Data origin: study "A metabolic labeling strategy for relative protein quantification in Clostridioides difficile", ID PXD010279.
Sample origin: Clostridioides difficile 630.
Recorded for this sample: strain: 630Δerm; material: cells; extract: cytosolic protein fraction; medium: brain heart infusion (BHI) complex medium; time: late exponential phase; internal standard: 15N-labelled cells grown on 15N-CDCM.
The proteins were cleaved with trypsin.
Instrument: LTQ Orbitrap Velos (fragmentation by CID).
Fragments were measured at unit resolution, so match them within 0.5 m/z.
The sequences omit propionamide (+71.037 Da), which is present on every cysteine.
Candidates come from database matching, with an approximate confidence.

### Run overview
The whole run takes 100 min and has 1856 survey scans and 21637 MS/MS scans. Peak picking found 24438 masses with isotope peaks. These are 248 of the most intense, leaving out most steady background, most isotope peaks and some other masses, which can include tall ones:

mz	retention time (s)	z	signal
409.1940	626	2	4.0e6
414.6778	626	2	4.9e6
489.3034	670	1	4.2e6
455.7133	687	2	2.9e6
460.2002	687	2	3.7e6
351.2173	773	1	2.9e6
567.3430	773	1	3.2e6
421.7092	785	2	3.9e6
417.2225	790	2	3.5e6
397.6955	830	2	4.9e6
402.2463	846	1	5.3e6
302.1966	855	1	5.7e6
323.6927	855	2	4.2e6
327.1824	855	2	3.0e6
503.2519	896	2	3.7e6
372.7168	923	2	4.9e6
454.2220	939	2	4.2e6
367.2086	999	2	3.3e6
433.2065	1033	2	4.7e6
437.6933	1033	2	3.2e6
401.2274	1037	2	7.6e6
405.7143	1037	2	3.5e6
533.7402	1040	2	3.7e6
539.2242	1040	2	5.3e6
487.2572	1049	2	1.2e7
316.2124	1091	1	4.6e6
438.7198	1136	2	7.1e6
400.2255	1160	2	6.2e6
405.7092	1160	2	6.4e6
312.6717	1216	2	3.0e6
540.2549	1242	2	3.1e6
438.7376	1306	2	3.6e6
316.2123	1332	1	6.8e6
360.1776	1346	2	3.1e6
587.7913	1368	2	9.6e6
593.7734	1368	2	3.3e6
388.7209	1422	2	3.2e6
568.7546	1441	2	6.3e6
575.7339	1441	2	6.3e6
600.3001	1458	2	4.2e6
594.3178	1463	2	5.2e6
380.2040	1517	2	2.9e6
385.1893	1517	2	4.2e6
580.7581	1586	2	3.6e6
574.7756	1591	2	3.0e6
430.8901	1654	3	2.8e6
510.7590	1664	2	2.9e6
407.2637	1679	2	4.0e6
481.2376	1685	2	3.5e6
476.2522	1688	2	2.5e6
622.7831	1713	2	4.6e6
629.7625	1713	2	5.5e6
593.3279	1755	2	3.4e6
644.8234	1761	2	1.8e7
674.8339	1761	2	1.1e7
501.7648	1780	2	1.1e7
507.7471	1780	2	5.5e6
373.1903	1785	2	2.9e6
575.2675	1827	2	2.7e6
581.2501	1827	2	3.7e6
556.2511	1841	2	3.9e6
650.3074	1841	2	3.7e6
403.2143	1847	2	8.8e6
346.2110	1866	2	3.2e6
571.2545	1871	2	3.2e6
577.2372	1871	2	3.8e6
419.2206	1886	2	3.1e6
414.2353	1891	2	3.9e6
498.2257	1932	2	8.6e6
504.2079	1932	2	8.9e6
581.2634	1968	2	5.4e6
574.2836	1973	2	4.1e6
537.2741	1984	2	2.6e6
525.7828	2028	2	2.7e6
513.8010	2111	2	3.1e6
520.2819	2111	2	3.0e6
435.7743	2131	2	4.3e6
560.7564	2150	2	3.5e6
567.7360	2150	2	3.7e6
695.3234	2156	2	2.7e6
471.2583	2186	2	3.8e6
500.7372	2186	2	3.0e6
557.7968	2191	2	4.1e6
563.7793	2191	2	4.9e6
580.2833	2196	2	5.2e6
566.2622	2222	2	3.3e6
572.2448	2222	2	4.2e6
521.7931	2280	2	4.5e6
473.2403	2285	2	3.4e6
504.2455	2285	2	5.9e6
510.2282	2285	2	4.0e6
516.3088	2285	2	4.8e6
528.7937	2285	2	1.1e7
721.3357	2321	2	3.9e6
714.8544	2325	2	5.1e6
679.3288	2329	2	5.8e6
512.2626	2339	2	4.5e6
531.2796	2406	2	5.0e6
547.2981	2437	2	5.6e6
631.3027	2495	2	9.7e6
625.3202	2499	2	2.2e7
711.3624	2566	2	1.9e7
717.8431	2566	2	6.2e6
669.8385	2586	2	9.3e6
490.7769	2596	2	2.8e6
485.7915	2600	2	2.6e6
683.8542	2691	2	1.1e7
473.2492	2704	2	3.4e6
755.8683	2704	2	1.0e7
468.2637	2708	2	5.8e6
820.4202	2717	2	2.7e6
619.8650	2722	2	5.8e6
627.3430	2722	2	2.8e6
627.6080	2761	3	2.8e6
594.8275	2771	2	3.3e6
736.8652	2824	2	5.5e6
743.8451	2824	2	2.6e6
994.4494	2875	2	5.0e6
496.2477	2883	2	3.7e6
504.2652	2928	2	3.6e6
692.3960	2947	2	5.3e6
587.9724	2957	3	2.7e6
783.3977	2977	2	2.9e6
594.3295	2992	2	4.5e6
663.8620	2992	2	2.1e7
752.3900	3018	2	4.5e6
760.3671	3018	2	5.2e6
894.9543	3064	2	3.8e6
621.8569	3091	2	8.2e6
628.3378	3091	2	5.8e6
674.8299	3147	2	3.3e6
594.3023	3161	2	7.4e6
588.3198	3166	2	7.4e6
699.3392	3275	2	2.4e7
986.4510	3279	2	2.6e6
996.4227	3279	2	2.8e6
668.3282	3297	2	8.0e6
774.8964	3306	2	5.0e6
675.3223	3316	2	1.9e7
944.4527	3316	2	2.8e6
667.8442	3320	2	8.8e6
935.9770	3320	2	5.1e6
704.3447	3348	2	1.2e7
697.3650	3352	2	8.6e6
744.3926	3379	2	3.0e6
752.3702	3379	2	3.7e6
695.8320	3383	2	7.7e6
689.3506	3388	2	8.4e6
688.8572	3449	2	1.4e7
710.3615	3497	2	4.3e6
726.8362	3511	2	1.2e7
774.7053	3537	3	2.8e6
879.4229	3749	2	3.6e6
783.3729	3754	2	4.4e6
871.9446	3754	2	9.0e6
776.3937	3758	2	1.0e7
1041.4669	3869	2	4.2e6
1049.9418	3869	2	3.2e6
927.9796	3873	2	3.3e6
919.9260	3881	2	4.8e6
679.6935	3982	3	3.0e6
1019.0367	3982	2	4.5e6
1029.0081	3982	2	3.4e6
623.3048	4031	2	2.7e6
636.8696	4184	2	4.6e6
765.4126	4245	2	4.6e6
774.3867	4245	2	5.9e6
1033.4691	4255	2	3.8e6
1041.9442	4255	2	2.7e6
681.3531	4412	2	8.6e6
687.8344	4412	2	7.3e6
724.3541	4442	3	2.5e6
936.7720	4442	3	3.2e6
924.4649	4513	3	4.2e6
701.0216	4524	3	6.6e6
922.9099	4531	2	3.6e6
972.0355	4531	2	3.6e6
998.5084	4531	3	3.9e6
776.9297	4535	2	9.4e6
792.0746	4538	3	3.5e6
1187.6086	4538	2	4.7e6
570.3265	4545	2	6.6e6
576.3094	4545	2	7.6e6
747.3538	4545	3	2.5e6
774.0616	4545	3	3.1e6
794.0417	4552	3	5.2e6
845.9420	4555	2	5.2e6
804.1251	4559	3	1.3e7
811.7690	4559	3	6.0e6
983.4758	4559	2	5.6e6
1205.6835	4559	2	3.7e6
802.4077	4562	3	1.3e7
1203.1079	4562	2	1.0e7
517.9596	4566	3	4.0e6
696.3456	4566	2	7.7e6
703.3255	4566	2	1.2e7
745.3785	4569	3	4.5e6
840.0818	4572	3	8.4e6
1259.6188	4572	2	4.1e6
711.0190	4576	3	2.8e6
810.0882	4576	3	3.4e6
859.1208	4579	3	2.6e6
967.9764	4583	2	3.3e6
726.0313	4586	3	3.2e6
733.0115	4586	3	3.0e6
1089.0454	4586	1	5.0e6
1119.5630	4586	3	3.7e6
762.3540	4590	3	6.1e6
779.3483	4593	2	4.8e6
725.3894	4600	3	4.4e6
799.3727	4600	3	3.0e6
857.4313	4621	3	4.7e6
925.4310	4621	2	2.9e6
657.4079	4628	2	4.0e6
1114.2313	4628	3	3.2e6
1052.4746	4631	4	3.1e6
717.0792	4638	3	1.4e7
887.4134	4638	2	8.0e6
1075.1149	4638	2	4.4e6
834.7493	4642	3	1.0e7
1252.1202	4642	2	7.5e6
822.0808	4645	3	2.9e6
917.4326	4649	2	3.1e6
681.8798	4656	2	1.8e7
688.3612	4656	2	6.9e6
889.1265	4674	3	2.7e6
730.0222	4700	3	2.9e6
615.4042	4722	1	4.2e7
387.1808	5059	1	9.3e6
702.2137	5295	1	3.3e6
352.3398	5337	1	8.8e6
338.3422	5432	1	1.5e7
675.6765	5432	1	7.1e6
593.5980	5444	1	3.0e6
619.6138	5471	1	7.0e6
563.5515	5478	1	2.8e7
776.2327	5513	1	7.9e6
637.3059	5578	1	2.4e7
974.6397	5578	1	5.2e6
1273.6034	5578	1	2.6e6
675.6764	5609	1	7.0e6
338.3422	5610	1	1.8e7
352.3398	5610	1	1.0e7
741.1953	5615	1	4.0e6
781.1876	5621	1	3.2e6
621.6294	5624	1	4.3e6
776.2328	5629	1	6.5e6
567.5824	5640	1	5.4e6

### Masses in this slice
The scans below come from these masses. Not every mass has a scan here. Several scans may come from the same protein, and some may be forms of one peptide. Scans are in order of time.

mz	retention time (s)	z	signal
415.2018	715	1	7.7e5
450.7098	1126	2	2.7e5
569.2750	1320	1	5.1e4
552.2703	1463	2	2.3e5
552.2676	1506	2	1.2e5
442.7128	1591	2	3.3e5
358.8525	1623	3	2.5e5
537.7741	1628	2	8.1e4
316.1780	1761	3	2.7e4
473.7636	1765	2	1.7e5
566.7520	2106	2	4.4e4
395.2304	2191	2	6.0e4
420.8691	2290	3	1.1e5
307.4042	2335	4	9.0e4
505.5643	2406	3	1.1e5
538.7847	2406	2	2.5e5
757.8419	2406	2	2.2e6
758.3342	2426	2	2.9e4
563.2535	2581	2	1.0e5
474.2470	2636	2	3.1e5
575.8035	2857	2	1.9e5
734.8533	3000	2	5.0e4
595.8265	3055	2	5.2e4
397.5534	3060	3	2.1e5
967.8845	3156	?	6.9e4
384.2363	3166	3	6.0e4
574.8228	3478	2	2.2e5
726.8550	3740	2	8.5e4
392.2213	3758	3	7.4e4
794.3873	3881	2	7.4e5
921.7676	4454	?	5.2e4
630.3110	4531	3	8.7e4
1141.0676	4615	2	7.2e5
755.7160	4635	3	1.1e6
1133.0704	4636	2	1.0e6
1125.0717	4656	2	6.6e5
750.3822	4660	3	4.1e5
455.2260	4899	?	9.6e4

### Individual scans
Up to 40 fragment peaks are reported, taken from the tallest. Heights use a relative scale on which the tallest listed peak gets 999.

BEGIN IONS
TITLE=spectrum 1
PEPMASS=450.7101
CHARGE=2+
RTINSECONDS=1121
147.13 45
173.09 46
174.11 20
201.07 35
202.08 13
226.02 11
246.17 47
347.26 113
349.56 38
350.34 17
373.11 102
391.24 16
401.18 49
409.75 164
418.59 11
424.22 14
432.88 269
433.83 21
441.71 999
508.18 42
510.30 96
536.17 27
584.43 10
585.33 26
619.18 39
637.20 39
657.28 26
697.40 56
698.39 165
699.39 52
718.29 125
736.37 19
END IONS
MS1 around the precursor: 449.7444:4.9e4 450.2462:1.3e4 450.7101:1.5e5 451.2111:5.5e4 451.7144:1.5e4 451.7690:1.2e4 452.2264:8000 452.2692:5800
Fragment assignments: 147.13 = y1 +K; 246.17 = y2 +V; 347.26 = y3 +T; 510.30 = y4 +Y; 657.28 = y5 +M(+15.99); 373.11 = b3-H2O; 536.17 = b4-H2O; 637.20 = b5-H2O; 441.71 = p-H2O++
Best hit: ENM(+15.99)YTVK
How sure: 0.99
From: Threonine--tRNA ligase (thrS, Q189B8)

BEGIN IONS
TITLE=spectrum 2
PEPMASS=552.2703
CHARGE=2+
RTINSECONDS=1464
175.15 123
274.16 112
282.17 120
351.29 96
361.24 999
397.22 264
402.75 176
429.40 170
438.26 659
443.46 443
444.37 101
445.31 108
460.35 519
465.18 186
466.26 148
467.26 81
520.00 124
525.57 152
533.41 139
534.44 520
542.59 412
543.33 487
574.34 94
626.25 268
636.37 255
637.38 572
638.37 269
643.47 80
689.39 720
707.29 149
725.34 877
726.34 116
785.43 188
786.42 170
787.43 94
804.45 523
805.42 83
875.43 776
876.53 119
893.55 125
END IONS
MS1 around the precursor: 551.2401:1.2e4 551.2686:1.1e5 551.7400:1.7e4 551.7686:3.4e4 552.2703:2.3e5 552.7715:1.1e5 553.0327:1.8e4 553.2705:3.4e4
Fragment assignments: 175.15 = y1 +R; 274.16 = y2 +V; 361.24 = y3 +S; 460.35 = y4 +V; 574.34 = y5 +N; 689.39 = y6 +N(+0.98); 804.45 = y7 +D; 402.75 = y7++; 875.43 = y8 +A; 438.26 = y8++; 429.40 = y8-H2O++; 282.17 = b3-H2O; 397.22 = b4-H2O; 626.25 = b6-H2O; 725.34 = b7-H2O; 543.33 = p-H2O++; 805.42 = y7 13C; 876.53 = y8 13C
Best hit: EVADN(+0.98)NVSVR
How sure: 0.80
Runners-up: EVADNN(+0.98)VSVR (0.20)
From: Threonine--tRNA ligase (thrS, Q189B8)

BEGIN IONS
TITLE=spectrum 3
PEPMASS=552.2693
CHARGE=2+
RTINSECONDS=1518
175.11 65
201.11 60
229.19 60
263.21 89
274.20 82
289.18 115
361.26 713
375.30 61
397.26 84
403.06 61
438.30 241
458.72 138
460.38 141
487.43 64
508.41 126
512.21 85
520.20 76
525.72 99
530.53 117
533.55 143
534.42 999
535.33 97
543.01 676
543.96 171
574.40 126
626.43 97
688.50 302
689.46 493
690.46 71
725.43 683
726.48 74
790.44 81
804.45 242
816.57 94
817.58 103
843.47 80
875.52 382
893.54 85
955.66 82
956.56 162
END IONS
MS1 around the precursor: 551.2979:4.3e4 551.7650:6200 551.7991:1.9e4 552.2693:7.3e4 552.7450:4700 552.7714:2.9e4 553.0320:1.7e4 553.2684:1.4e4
Fragment assignments: 175.11 = y1 +R; 274.20 = y2 +V; 361.26 = y3 +S; 460.38 = y4 +V; 574.40 = y5 +N; 689.46 = y6 +N(+0.98); 804.45 = y7 +D; 403.06 = y7++; 875.52 = y8 +A; 438.30 = y8++; 229.19 = b2 +EV; 956.56 = y9-H2O; 397.26 = b4-H2O; 512.21 = b5-H2O; 725.43 = b7-H2O; 201.11 = a2; 543.01 = p-H2O++; 690.46 = y6 13C
Best hit: EVADN(+0.98)NVSVR
How sure: 0.98
From: Threonine--tRNA ligase (thrS, Q189B8)

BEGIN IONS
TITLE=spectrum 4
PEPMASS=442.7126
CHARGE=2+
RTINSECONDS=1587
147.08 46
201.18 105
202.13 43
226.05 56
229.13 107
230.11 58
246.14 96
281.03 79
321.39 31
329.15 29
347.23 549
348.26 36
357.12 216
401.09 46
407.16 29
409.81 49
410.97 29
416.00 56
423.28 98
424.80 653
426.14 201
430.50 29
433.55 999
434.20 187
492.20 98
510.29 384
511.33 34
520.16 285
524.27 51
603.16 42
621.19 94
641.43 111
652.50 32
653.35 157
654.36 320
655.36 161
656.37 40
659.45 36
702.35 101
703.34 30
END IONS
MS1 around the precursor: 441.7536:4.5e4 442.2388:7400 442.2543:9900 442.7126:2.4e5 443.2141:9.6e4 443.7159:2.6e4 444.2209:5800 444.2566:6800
Relative to scan 1, this peptide measures about 16.00 Da lighter. The peaks in common include that scan's y1, y2 and y4. Moved by the same mass: scan 1's y5 to 641.43.
Fragment assignments: 147.08 = y1 +K; 246.14 = y2 +V; 510.29 = y4 +YT; 641.43 = y5 +M; 321.39 = y5++; 229.13 = y2-NH3; 329.15 = y3-H2O; 492.20 = y4-H2O; 226.05 = b2-H2O; 357.12 = b3-H2O; 520.16 = b4-H2O; 621.19 = b5-H2O; 347.23 = y3 or a3; 433.55 = p-H2O++; 511.33 = y4 13C
Best hit: ENMYTVK
How sure: 0.99
From: Threonine--tRNA ligase (thrS, Q189B8)

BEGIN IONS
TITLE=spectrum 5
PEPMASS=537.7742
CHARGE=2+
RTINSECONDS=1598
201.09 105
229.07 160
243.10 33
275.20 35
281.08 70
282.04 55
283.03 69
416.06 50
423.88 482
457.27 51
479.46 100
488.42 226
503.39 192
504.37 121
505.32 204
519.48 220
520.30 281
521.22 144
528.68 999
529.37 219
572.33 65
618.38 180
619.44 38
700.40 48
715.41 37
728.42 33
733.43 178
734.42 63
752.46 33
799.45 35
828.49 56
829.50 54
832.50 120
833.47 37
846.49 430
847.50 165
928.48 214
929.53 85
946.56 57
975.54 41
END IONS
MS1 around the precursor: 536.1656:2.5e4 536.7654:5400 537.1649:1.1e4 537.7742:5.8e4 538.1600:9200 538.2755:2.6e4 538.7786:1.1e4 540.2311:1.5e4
Fragment assignments: 503.39 = y4; 618.38 = y5 +D; 733.43 = y6 +D; 846.49 = y7 +L; 423.88 = y7++; 975.54 = y8 +E; 488.42 = y8++; 229.07 = b2 +VE; 457.27 = b4 +LD; 572.33 = b5 +D; 728.42 = b6 +R; 799.45 = b7 +A; 928.48 = b8 +E; 715.41 = y6-H2O; 828.49 = y7-H2O; 479.46 = y8-H2O++; 201.09 = a2; 700.40 = a6; 528.68 = p-H2O++; 619.44 = y5 13C; 734.42 = y6 13C; 847.50 = y7 13C; 929.53 = b8 13C
Best hit: VELDDRAEK
How sure: 0.99
From: Threonine--tRNA ligase (thrS, Q189B8)

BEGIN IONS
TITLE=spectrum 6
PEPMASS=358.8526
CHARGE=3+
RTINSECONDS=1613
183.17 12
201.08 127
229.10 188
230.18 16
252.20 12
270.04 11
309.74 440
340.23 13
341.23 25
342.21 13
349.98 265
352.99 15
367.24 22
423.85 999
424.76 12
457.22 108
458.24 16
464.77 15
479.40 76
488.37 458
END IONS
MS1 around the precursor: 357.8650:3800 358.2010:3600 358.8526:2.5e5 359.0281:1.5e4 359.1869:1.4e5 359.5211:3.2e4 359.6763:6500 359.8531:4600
Same neutral mass as scan 5, in a different charge state and at about the same time. Shared peaks include scan 5's b4, y7++ and y8++.
Fragment assignments: 309.74 = y5++; 367.24 = y6++ +D; 423.85 = y7++ +L; 488.37 = y8++ +E; 457.22 = b4; 479.40 = y8-H2O++; 201.08 = a2; 229.10 = b2 or b4++; 458.24 = b4 13C
Best hit: VELDDRAEK
How sure: 0.99
From: Threonine--tRNA ligase (thrS, Q189B8)

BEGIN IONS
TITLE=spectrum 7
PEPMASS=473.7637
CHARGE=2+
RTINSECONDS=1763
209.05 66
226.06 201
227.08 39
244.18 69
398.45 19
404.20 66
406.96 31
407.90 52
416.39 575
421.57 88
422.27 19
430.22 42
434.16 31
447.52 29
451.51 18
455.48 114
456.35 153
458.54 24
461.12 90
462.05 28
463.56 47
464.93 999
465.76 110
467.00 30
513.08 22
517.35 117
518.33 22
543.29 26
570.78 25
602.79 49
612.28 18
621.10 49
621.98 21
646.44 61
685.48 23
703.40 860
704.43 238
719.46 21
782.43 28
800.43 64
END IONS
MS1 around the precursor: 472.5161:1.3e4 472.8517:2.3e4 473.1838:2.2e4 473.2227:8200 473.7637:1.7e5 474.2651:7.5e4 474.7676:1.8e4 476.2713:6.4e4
Fragment assignments: 404.20 = y4; 517.35 = y5 +I; 646.44 = y6 +E; 703.40 = y7 +G; 416.39 = y8++ +K; 244.18 = b2 +DK; 430.22 = b4 +GE; 543.29 = b5 +I; 800.43 = b8 +GSI; 685.48 = y7-H2O; 226.06 = b2-H2O; 782.43 = b8-H2O; 464.93 = p-H2O++; 518.33 = y5 13C; 704.43 = y7 13C
Best hit: DKGEIGSIK
How sure: 0.99
From: Threonine--tRNA ligase (thrS, Q189B8)

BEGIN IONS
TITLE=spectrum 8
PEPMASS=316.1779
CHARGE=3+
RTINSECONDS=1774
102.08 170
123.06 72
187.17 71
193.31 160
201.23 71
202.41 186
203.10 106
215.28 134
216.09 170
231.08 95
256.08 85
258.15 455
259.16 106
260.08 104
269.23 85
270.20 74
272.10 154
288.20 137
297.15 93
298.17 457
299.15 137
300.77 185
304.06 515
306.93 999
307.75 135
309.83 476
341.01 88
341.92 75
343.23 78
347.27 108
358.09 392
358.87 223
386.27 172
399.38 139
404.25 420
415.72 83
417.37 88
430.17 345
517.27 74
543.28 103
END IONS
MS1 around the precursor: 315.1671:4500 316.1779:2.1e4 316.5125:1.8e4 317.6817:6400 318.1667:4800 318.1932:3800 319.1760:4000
The same neutral mass as scan 7, in a different charge state and at about the same time. The peaks in common include that scan's b4, b5, y4 and y5.
Fragment assignments: 347.27 = y3 +SIK; 404.25 = y4 +G; 203.10 = y4++; 517.27 = y5 +I; 430.17 = b4; 543.28 = b5 +I; 300.77 = b6++ +G; 343.23 = y7-H2O++; 216.09 = a2 or b4++
Best hit: DKGEIGSIK
How sure: 0.99
From: Threonine--tRNA ligase (thrS, Q189B8)

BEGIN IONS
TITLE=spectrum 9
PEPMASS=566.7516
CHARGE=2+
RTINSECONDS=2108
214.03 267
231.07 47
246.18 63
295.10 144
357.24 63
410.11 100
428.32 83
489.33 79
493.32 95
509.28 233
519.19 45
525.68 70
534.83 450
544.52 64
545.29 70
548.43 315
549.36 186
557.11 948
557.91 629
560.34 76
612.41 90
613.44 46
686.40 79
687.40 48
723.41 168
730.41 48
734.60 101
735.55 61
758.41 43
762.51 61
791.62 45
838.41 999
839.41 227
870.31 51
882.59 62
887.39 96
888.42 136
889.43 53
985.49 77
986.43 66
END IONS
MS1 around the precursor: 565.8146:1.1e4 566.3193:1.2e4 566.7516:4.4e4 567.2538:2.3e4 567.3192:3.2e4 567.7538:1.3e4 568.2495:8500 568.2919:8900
Fragment assignments: 246.18 = y2 +VK; 489.33 = y4 +NE; 560.34 = y5 +A; 723.41 = y6 +Y; 838.41 = y7 +D; 985.49 = y8 +M(+15.99); 493.32 = y8++; 295.10 = b2 +FM(+15.99); 410.11 = b3 +D; 758.41 = b6 +YAN; 887.39 = b7 +E; 986.43 = b8 +V; 357.24 = y3-H2O; 870.31 = b7-NH3; 545.29 = a4; 730.41 = a6; 839.41 = y7 13C
Best hit: FM(+15.99)DYANEVK
How sure: 0.99
From: Threonine--tRNA ligase (thrS, Q189B8)

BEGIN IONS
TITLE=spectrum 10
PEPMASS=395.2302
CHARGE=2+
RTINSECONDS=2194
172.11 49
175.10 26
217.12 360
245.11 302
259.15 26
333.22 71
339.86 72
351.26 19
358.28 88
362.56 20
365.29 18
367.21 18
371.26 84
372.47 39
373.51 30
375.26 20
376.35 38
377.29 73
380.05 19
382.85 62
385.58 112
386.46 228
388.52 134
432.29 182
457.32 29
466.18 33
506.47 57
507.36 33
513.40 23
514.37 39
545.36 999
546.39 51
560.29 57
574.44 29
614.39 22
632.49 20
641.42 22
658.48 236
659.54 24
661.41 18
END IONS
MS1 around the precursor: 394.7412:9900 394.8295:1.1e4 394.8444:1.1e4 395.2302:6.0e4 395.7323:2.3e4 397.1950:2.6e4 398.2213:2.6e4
Fragment assignments: 333.22 = y3 +GEK; 432.29 = y4 +V; 545.36 = y5 +I; 658.48 = y6 +L; 245.11 = b2 +ML; 358.28 = b3 +I; 457.32 = b4 +V; 514.37 = b5 +G; 259.15 = y2-NH3; 641.42 = y6-NH3; 217.12 = a2; 386.46 = p-H2O++; 546.39 = y5 13C; 659.54 = y6 13C
Best hit: MLIVGEK
How sure: 0.90
Runners-up: MLLEGVK (0.05)
From: Threonine--tRNA ligase (thrS, Q189B8)

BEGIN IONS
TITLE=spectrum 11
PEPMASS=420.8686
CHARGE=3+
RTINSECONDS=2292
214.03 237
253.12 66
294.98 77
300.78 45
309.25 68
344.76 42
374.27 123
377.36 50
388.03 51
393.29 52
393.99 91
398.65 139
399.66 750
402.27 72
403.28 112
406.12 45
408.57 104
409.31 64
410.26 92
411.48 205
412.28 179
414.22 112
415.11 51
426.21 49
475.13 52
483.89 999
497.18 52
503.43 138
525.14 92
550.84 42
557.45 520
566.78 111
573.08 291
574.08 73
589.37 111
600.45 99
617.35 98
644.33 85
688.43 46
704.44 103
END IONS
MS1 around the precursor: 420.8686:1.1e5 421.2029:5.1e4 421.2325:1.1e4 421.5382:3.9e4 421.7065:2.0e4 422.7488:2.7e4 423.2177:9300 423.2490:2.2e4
Compared with scan 9, this peptide measures about 128.10 Da heavier. Recurring here: that scan's b2 and b3. Shifted by that mass, divided by the ion's charge: scan 9's y2 to 374.27 (y3 here), y4 to 617.35 (y5 here), y5 to 688.43 (y6 here), y8++ to 557.45 (y9++ here).
Fragment assignments: 374.27 = y3 +VKK; 503.43 = y4 +E; 617.35 = y5 +N; 309.25 = y5++; 688.43 = y6 +A; 344.76 = y6++; 426.21 = y7++ +Y; 483.89 = y8++ +D; 557.45 = y9++ +M(+15.99); 294.98 = b2 +FM(+15.99); 410.26 = b3 +D; 573.08 = b4 +Y; 644.33 = b5 +A; 574.08 = b4 13C
Best hit: FM(+15.99)DYANEVKK
How sure: 0.99
From: Threonine--tRNA ligase (thrS, Q189B8)

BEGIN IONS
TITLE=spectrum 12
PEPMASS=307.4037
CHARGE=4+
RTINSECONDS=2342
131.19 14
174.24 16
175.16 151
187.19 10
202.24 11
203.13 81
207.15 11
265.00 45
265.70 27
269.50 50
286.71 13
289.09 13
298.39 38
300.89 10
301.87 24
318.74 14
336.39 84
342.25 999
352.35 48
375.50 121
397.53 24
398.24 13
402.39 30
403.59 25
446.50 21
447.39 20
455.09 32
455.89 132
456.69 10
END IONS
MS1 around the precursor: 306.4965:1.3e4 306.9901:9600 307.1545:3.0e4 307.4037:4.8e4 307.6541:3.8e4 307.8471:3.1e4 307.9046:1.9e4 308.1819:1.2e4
Fragment assignments: nothing assigned
Best hit: not identified

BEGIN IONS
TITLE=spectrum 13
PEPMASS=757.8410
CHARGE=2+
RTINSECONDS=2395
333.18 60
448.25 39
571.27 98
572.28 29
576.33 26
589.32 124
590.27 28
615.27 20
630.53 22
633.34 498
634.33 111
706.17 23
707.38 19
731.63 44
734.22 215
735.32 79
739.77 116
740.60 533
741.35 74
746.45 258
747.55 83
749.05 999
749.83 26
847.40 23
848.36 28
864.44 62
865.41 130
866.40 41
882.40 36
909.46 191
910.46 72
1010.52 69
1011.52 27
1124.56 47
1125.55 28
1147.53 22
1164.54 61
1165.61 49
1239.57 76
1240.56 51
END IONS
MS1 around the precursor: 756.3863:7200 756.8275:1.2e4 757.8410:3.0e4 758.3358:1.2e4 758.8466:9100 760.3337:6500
Fragment assignments: 333.18 = y3 +GEK; 448.25 = y4 +D; 576.33 = y5 +Q; 633.34 = y6 +G; 746.45 = y7 +I; 909.46 = y8 +Y; 1010.52 = y9 +T; 1124.56 = y10 +N; 882.40 = b7; 615.27 = y6-H2O; 589.32 = b5-NH3; 864.44 = b7-H2O; 865.41 = b7-NH3; 1164.54 = b10-H2O; 741.35 = a6; 749.05 = p-H2O++; 590.27 = b5-NH3 13C; 634.33 = y6 13C; 747.55 = y7 13C; 866.40 = b7-NH3 13C; 910.46 = y8 13C; 1011.52 = y9 13C; 1125.55 = y10 13C
Best hit: QFDNTYIGQDGEK
How sure: 0.99
From: Threonine--tRNA ligase (thrS, Q189B8)

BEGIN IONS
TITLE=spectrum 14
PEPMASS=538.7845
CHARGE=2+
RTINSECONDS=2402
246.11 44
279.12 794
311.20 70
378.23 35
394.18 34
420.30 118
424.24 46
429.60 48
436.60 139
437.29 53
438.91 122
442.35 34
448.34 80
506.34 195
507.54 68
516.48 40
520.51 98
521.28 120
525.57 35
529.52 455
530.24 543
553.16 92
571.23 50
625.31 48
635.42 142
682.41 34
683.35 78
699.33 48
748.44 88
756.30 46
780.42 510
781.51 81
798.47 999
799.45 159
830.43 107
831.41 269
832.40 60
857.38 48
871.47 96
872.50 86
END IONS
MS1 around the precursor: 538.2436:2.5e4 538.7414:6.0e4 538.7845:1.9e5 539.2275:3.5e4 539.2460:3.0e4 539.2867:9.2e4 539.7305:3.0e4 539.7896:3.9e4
Fragment assignments: 279.12 = y2 +PY; 378.23 = y3 +V; 506.34 = y4 +K; 635.42 = y5 +E; 748.44 = y6 +L; 438.91 = y7++ +Q; 442.35 = b4; 571.23 = b5 +E; 699.33 = b6 +K; 798.47 = b7 +V; 448.34 = b8++ +P; 311.20 = b3-H2O; 424.24 = b4-H2O; 682.41 = b6-NH3; 780.42 = b7-H2O; 530.24 = p-H2O++; 781.51 = b7-H2O 13C; 799.45 = b7 13C
Best hit: EAQLEKVPY
How sure: 0.99
From: Threonine--tRNA ligase (thrS, Q189B8)

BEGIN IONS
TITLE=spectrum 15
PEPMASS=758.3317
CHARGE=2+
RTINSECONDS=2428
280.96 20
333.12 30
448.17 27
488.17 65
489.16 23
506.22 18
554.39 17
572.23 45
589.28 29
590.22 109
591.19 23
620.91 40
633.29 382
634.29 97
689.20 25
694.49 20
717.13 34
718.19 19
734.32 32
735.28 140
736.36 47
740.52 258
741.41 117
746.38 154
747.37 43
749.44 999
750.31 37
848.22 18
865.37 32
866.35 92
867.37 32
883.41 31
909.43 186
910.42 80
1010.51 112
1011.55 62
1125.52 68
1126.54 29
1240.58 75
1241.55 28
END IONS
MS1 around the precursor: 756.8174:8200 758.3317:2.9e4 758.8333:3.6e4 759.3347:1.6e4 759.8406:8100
Relative to scan 13, the neutral mass is about 0.98 Da heavier. The peaks in common include scan 13's y3, y4, y6, y7, y8 and y9.
Fragment assignments: 333.12 = y3 +GEK; 448.17 = y4 +D; 633.29 = y6 +GQ; 746.38 = y7 +I; 909.43 = y8 +Y; 1010.51 = y9 +T; 1125.52 = y10 +N(+0.98); 620.91 = y11++ +D; 694.49 = y12++ +F; 506.22 = b4; 883.41 = b7 +TYI; 488.17 = b4-H2O; 589.28 = b5-H2O; 590.22 = b5-NH3; 865.37 = b7-H2O; 866.35 = b7-NH3; 749.44 = p-H2O++; 591.19 = b5-NH3 13C; 634.29 = y6 13C; 747.37 = y7 13C; 867.37 = b7-NH3 13C; 910.42 = y8 13C; 1011.55 = y9 13C; 1126.54 = y10 13C
Best hit: QFDN(+0.98)TYIGQDGEK
How sure: 0.98
From: Threonine--tRNA ligase (thrS, Q189B8)

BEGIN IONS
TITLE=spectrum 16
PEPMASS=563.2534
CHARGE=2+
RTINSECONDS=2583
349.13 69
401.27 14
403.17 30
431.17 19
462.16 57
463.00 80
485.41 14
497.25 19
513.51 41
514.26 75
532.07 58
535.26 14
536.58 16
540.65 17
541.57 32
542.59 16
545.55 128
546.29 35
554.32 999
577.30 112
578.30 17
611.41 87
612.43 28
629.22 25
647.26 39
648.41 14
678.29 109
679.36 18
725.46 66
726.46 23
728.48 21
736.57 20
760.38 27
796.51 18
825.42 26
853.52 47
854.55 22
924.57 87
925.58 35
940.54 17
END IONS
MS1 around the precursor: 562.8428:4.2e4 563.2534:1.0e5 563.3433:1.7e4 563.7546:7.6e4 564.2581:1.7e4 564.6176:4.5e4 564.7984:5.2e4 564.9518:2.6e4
Fragment assignments: 349.13 = y2 +CR; 462.16 = y3 +L; 577.30 = y4 +D; 678.29 = y5 +T; 825.42 = y6 +F; 647.26 = b6-NH3; 760.38 = b7-NH3; 554.32 = p-H2O++; 578.30 = y4 13C; 648.41 = b6-NH3 13C; 679.36 = y5 13C
Best hit: QGDFTDLCR
How sure: 0.99
From: Threonine--tRNA ligase (thrS, Q189B8)

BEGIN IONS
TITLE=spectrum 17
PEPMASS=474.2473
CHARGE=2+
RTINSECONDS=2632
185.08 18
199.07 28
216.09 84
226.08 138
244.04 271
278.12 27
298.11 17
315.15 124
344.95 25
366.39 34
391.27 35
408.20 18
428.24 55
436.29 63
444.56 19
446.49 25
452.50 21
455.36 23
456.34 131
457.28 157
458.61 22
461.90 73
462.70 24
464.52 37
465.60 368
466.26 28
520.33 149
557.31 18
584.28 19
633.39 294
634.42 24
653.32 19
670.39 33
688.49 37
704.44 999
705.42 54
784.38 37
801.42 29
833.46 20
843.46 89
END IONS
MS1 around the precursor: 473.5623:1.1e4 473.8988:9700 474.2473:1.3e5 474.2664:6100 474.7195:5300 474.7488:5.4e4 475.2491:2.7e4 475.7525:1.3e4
Fragment assignments: 278.12 = y2 +MK; 391.27 = y3 +L; 520.33 = y4 +E; 633.39 = y5 +L; 704.44 = y6 +A; 833.46 = y7 +E; 244.04 = b2 +NE; 315.15 = b3 +A; 428.24 = b4 +L; 557.31 = b5 +E; 670.39 = b6 +L; 801.42 = b7 +M; 226.08 = b2-H2O; 298.11 = b3-NH3; 653.32 = b6-NH3; 784.38 = b7-NH3; 216.09 = a2; 465.60 = p-H2O++; 634.42 = y5 13C; 705.42 = y6 13C
Best hit: NEALELMK
How sure: 0.99
From: Threonine--tRNA ligase (thrS, Q189B8)

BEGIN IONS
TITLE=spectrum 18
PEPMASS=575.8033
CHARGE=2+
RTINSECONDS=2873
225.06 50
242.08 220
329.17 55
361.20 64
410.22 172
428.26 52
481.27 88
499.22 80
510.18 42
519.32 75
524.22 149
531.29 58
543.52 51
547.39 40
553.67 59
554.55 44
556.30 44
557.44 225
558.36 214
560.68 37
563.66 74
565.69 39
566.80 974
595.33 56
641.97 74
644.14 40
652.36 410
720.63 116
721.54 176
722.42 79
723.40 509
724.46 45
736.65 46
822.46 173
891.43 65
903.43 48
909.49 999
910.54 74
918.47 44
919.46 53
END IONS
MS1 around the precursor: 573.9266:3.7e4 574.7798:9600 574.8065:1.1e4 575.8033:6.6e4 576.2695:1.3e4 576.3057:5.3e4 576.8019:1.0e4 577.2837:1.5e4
Fragment assignments: 361.20 = y2 +WR; 524.22 = y3 +Y; 595.33 = y4 +A; 652.36 = y5 +G; 723.40 = y6 +A; 822.46 = y7 +V; 909.49 = y8 +S; 519.32 = y9++ +Q; 242.08 = b2 +LQ; 329.17 = b3 +S; 428.26 = b4 +V; 499.22 = b5 +A; 556.30 = b6 +G; 891.43 = y8-H2O; 225.06 = b2-NH3; 410.22 = b4-H2O; 481.27 = b5-H2O; 566.80 = p-H2O++; 724.46 = y6 13C; 910.54 = y8 13C
Best hit: LQSVAGAYWR
How sure: 0.99
From: Threonine--tRNA ligase (thrS, Q189B8)

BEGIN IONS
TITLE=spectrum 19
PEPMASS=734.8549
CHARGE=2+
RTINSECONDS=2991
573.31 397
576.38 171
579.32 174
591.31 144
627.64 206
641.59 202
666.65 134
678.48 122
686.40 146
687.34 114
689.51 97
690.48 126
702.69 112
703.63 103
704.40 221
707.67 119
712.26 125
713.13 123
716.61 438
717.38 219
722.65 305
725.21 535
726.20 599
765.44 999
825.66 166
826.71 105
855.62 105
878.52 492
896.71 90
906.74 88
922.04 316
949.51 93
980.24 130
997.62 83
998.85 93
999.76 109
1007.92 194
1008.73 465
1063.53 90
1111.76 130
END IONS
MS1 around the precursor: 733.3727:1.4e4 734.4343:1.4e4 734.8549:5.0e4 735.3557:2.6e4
Fragment assignments: 579.32 = y5; 678.48 = y6 +V; 765.44 = y7 +S; 878.52 = y8 +I; 949.51 = y9 +A; 1063.53 = y10 +N; 591.31 = b5; 704.40 = b6 +I; 573.31 = b5-H2O; 686.40 = b6-H2O; 726.20 = p-H2O++
Best hit: EFENAISVM(+15.99)DVAK
How sure: 0.99
From: Threonine--tRNA ligase (thrS, Q189B8)

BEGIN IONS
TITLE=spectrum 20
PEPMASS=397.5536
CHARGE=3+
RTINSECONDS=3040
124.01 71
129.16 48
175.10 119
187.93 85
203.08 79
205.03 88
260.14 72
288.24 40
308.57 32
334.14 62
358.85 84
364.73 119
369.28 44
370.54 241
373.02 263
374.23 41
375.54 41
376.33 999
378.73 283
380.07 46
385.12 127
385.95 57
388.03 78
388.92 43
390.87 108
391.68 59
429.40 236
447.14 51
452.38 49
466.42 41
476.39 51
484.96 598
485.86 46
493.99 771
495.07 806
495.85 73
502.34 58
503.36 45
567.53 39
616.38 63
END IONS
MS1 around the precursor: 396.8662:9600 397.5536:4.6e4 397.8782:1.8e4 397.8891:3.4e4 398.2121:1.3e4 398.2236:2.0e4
Fragment assignments: 260.14 = y2 +LK; 502.34 = y4 +EL; 616.38 = y5 +N; 373.02 = y6++ +K; 429.40 = y7++ +L; 493.99 = y8++ +E; 567.53 = y9++ +M(+15.99); 378.73 = y9+++; 205.03 = b2 +GM(+15.99); 334.14 = b3 +E; 447.14 = b4 +L; 288.24 = b5++ +K; 466.42 = b8++ +NEL; 484.96 = y8-H2O++
Best hit: GM(+15.99)ELKNELLK
How sure: 0.99
From: Threonine--tRNA ligase (thrS, Q189B8)

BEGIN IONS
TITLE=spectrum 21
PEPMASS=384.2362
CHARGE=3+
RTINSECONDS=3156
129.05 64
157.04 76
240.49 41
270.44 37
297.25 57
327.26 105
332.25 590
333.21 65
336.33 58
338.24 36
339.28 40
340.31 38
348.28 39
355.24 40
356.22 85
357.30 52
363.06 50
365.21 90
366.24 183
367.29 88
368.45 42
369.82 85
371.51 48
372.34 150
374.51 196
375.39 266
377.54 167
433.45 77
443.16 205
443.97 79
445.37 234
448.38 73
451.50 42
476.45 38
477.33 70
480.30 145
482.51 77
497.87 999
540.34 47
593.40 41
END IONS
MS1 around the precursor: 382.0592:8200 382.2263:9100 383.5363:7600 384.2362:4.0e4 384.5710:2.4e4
Fragment assignments: nothing assigned
Best hit: no peptide assigned

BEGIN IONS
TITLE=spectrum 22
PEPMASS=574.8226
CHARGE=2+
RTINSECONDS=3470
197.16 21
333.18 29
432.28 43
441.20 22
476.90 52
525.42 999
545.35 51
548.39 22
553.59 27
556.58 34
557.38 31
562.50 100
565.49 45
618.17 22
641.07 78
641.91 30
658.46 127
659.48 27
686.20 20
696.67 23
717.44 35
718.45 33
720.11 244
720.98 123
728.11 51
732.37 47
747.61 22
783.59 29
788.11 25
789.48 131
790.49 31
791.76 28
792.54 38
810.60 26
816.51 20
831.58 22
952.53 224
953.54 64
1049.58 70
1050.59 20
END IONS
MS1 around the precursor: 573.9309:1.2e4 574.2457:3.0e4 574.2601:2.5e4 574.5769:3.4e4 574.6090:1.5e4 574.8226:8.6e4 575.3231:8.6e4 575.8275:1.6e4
Compared with scan 10, this peptide measures about 359.18 Da heavier. Recurring here: scan 10's y3, y4, y5 and y6. Moved by the same mass: that scan's b3 to 717.44 (b6 here), b4 to 816.51 (b7 here).
Fragment assignments: 333.18 = y3 +GEK; 432.28 = y4 +V; 545.35 = y5 +I; 658.46 = y6 +L; 789.48 = y7 +M; 952.53 = y8 +Y; 476.90 = y8++; 1049.58 = y9 +P; 525.42 = y9++; 197.16 = b2 +VP; 717.44 = b6; 816.51 = b7 +V; 659.48 = y6 13C; 790.49 = y7 13C; 953.54 = y8 13C; 1050.59 = y9 13C
Best hit: VPYMLIVGEK
How sure: 0.99
From: Threonine--tRNA ligase (thrS, Q189B8)

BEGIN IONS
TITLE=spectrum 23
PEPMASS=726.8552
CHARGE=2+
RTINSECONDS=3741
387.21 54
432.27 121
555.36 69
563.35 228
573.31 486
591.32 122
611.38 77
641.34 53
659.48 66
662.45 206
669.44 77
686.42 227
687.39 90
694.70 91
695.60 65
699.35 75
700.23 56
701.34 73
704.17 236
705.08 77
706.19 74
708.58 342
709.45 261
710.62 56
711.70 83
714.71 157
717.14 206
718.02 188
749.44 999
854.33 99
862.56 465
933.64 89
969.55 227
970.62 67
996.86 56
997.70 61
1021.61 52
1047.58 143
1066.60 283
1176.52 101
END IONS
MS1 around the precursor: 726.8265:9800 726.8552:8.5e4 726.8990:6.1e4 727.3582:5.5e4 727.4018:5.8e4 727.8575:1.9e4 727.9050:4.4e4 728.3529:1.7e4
Against scan 19, the neutral mass is about 16.00 Da lighter. The peaks in common include that scan's b5. Shifted by that mass: scan 19's y5 to 563.35, y6 to 662.45, y7 to 749.44, y8 to 862.56, y9 to 933.64.
Fragment assignments: 432.27 = y4; 563.35 = y5 +M; 662.45 = y6 +V; 749.44 = y7 +S; 862.56 = y8 +I; 933.64 = y9 +A; 1047.58 = y10 +N; 1176.52 = y11 +E; 591.32 = b5; 1021.61 = b9; 573.31 = b5-H2O; 686.42 = b6-H2O
Best hit: EFENAISVMDVAK
How sure: 0.99
From: Threonine--tRNA ligase (thrS, Q189B8)

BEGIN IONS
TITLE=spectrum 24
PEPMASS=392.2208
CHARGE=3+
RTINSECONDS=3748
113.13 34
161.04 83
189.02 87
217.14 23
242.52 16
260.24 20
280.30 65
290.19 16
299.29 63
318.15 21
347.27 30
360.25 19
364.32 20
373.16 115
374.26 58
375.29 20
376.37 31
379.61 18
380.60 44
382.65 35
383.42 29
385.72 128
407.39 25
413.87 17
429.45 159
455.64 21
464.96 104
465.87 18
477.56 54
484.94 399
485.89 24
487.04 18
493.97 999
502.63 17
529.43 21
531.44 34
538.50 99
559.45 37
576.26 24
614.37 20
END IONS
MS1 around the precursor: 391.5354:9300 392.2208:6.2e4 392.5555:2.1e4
Relative to scan 20, the neutral mass is about 16.00 Da lighter. The peaks in common include scan 20's y7++ and y8++. Shifted by that mass, divided by the ion's charge: scan 20's b2 to 189.02, b3 to 318.15, b5++ to 280.30.
Fragment assignments: 373.16 = y3 +LLK; 429.45 = y7++; 493.97 = y8++ +E; 189.02 = b2 +GM; 318.15 = b3 +E; 280.30 = b5++ +LK; 484.94 = y8-H2O++; 161.04 = a2
Best hit: GMELKNELLK
How sure: 0.99
From: Threonine--tRNA ligase (thrS, Q189B8)

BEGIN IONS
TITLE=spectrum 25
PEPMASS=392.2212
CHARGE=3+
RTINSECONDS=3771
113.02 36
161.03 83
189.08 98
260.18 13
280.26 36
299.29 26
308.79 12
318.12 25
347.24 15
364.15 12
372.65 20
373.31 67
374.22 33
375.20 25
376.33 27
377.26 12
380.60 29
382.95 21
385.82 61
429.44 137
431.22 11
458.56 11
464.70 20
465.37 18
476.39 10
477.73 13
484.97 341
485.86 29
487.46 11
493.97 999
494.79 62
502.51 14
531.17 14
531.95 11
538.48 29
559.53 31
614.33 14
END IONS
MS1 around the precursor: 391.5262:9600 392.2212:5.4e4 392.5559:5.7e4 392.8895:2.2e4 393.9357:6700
The same precursor as scan 24 and at about the same time. Shared peaks include that scan's b2, b3, b5++, y7++ and y8++.
Fragment assignments: 372.65 = y6++; 429.44 = y7++ +L; 493.97 = y8++ +E; 189.08 = b2 +GM; 318.12 = b3 +E; 280.26 = b5++ +LK; 484.97 = y8-H2O++; 161.03 = a2
Best hit: GMELKNELLK
How sure: 0.99
From: Threonine--tRNA ligase (thrS, Q189B8)

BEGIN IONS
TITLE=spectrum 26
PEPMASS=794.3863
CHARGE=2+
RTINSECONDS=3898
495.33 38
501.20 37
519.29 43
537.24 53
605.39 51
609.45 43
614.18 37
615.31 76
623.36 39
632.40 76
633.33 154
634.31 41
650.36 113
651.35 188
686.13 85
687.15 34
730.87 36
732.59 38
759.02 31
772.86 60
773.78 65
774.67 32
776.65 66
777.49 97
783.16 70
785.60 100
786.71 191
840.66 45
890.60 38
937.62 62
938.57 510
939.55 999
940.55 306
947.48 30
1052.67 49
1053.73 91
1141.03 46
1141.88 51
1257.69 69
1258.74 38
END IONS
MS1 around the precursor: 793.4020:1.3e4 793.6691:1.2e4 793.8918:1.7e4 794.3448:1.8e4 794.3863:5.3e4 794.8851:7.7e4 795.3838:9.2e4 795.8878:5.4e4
Fragment assignments: nothing assigned
Best hit: none found

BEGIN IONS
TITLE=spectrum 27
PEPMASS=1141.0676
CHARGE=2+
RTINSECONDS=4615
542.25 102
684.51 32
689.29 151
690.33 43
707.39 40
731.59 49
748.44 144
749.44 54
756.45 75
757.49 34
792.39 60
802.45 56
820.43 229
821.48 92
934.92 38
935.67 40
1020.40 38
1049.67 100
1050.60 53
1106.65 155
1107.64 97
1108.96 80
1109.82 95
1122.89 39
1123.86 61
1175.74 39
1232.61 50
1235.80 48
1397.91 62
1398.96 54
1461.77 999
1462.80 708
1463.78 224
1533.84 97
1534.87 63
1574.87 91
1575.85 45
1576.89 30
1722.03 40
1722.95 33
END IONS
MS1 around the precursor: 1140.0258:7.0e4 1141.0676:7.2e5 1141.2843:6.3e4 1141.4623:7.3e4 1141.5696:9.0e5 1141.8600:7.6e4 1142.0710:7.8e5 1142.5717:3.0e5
Fragment assignments: 748.44 = y6; 1049.67 = y9 +PGF; 1106.65 = y10 +G; 1235.80 = y11 +E; 1461.77 = y13 +PE; 1574.87 = y14 +I; 1722.03 = y15 +M(+15.99); 934.92 = y16++ +F; 707.39 = b6; 820.43 = b7 +I; 1175.74 = b10 +PEE; 1232.61 = b11 +G; 1533.84 = b14 +PGF; 542.25 = b5-H2O; 689.29 = b6-H2O; 802.45 = b7-H2O; 792.39 = a7; 749.44 = y6 13C; 821.48 = b7 13C; 1050.60 = y9 13C; 1107.64 = y10 13C; 1462.80 = y13 13C; 1534.87 = b14 13C; 1575.85 = y14 13C; 1722.95 = y15 13C
Best hit: ELGLFM(+15.99)IPEEGPGFPM(+15.99)FLPK
How sure: 0.90
From: Threonine--tRNA ligase (thrS, Q189B8)

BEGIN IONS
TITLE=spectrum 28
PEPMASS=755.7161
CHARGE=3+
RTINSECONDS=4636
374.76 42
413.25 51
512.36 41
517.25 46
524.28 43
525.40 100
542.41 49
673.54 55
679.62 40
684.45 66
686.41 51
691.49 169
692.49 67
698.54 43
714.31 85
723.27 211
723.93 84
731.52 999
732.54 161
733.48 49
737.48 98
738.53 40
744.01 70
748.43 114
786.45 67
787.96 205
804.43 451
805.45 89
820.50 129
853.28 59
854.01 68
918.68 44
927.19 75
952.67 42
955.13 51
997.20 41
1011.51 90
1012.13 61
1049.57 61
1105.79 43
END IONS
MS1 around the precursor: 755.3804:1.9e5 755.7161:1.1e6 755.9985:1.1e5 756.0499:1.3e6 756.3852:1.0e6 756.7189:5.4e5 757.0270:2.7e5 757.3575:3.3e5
Compared with scan 27, the neutral mass is about 15.99 Da lighter. The peaks in common include scan 27's y6 and y9. Shifted by that mass, divided by the ion's charge: scan 27's b6 to 691.49, b7 to 804.43, y16++ to 927.19.
Fragment assignments: 748.43 = y6; 374.76 = y6++; 1049.57 = y9 +PGF; 525.40 = y9++; 731.52 = y13++; 787.96 = y14++ +I; 927.19 = y16++ +FM; 413.25 = b4; 691.49 = b6 +FM; 804.43 = b7 +I; 955.13 = b17++; 1011.51 = b18++ +L; 542.41 = b5-H2O; 786.45 = b7-H2O; 692.49 = b6 13C; 805.45 = b7 13C
Best hit: ELGLFMIPEEGPGFPM(+15.99)FLPK
How sure: 0.90
From: Threonine--tRNA ligase (thrS, Q189B8)

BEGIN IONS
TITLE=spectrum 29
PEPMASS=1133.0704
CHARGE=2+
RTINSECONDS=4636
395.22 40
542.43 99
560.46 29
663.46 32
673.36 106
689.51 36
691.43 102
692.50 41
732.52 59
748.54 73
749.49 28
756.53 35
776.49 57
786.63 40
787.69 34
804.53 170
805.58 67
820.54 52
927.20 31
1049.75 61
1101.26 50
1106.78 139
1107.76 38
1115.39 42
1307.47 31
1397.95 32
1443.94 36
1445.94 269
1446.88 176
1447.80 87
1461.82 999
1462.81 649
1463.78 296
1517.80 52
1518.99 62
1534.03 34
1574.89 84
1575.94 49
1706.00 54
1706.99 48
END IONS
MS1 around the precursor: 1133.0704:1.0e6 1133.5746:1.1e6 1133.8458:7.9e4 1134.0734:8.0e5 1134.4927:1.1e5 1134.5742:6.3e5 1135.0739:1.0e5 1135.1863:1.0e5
Same neutral mass as scan 28, at another charge and at about the same time. Recurring here: that scan's b6, b7, y6, y9 and y16++.
Fragment assignments: 748.54 = y6; 1049.75 = y9 +PGF; 1106.78 = y10 +G; 1461.82 = y13 +PEE; 1574.89 = y14 +I; 1706.00 = y15 +M; 927.20 = y16++ +F; 560.46 = b5; 691.43 = b6 +M; 804.53 = b7 +I; 1517.80 = b14; 1443.94 = y13-H2O; 395.22 = b4-H2O; 542.43 = b5-H2O; 673.36 = b6-H2O; 786.63 = b7-H2O; 663.46 = a6; 776.49 = a7; 692.50 = b6 13C; 749.49 = y6 13C; 805.58 = b7 13C; 1107.76 = y10 13C; 1462.81 = y13 13C; 1518.99 = b14 13C; 1575.94 = y14 13C; 1706.99 = y15 13C
Best hit: ELGLFMIPEEGPGFPM(+15.99)FLPK
How sure: 0.90
From: Threonine--tRNA ligase (thrS, Q189B8)

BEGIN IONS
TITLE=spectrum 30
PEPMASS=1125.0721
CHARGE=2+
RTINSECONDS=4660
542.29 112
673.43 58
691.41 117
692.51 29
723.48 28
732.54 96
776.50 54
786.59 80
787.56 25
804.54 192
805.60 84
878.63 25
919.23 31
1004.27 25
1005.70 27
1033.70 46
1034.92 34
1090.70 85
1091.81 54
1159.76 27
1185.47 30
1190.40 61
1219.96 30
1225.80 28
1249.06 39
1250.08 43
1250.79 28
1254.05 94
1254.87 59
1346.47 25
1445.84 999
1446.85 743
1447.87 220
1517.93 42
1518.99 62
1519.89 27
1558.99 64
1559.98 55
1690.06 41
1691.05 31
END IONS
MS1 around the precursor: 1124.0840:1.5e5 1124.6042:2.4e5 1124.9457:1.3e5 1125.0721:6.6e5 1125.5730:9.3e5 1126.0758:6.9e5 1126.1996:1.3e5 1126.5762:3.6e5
Compared with scan 29, this peptide measures about 16.00 Da lighter. The peaks in common include that scan's b6, b7 and b14. Shifted by that mass: scan 29's y6 to 732.54, y9 to 1033.70, y10 to 1090.70, y13 to 1445.84, y14 to 1558.99.
Fragment assignments: 732.54 = y6; 1033.70 = y9 +PGF; 1090.70 = y10 +G; 1445.84 = y13 +PEE; 723.48 = y13++; 1558.99 = y14 +I; 1690.06 = y15 +M; 919.23 = y16++ +F; 1004.27 = y18++ +GL; 691.41 = b6; 804.54 = b7 +I; 1159.76 = b10 +PEE; 1517.93 = b14; 542.29 = b5-H2O; 673.43 = b6-H2O; 786.59 = b7-H2O; 776.50 = a7; 692.51 = b6 13C; 805.60 = b7 13C; 1091.81 = y10 13C; 1446.85 = y13 13C; 1559.98 = y14 13C; 1691.05 = y15 13C
Best hit: ELGLFMIPEEGPGFPMFLPK
How sure: 0.90
From: Threonine--tRNA ligase (thrS, Q189B8)

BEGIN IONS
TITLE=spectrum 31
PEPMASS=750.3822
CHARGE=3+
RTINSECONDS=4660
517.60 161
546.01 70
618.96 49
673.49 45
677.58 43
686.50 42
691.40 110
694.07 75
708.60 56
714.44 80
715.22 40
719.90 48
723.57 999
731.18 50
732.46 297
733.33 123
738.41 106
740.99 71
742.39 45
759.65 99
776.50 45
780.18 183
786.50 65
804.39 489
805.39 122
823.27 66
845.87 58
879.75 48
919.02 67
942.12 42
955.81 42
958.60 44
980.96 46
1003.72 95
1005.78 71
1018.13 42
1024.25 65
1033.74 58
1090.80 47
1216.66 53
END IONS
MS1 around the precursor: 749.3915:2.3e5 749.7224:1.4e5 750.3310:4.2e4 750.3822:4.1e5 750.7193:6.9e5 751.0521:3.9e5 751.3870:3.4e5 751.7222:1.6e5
The same neutral mass as scan 30, at another charge and at about the same time. The peaks in common include that scan's b6, b7, y6, y9, y13++ and y16++.
Fragment assignments: 732.46 = y6; 1033.74 = y9 +PGF; 517.60 = y9++; 546.01 = y10++ +G; 723.57 = y13++ +PEE; 780.18 = y14++ +I; 919.02 = y16++ +FM; 691.40 = b6; 804.39 = b7 +I; 1216.66 = b11; 759.65 = b14++ +PGF; 1003.72 = b18++; 786.50 = b7-H2O; 776.50 = a7; 733.33 = y6 13C; 805.39 = b7 13C
Best hit: ELGLFMIPEEGPGFPMFLPK
How sure: 0.90
From: Threonine--tRNA ligase (thrS, Q189B8)

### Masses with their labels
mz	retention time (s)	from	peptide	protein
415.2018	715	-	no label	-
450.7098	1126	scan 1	ENM(+15.99)YTVK	thrS
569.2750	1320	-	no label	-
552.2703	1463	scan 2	EVADN(+0.98)NVSVR (site uncertain)	thrS
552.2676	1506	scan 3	EVADN(+0.98)NVSVR	thrS
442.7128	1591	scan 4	ENMYTVK	thrS
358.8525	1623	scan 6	VELDDRAEK	thrS
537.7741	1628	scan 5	VELDDRAEK	thrS
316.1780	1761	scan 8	DKGEIGSIK	thrS
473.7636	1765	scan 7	DKGEIGSIK	thrS
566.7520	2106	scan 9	FM(+15.99)DYANEVK	thrS
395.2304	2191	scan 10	MLIVGEK	thrS
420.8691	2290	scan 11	FM(+15.99)DYANEVKK	thrS
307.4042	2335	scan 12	no label	-
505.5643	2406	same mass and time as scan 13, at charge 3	QFDNTYIGQDGEK	thrS
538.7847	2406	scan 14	EAQLEKVPY	thrS
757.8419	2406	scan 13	QFDNTYIGQDGEK	thrS
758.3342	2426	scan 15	QFDN(+0.98)TYIGQDGEK	thrS
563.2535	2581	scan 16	QGDFTDLCR	thrS
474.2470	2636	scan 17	NEALELMK	thrS
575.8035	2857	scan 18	LQSVAGAYWR	thrS
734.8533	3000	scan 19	EFENAISVM(+15.99)DVAK	thrS
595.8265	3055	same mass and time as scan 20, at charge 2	GM(+15.99)ELKNELLK	thrS
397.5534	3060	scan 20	GM(+15.99)ELKNELLK	thrS
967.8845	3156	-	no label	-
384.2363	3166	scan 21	no label	-
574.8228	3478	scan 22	VPYMLIVGEK	thrS
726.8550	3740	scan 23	EFENAISVMDVAK	thrS
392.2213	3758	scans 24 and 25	GMELKNELLK	thrS
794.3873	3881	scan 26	no label	-
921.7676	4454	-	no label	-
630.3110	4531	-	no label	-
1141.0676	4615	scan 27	ELGLFM(+15.99)IPEEGPGFPM(+15.99)FLPK	thrS
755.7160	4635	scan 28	ELGLFMIPEEGPGFPM(+15.99)FLPK	thrS
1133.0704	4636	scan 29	ELGLFMIPEEGPGFPM(+15.99)FLPK	thrS
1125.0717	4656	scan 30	ELGLFMIPEEGPGFPMFLPK	thrS
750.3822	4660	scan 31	ELGLFMIPEEGPGFPMFLPK	thrS
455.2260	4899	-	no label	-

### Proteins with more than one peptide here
- Scans 1, 2, 3, 4, 5, 6, 7, 8, 9, 10, 11, 13, 14, 15, 16, 17, 18, 19, 20, 22, 23, 24, 25, 27, 28, 29, 30 and 31: 16 peptides of Threonine--tRNA ligase (thrS, Q189B8). These scans cover residues 13-25, 142-149, 174-182, 197-206, 249-278, 314-320, 490-502, 549-558, 567-575, 582-607 and 610-618 of its 639 residues.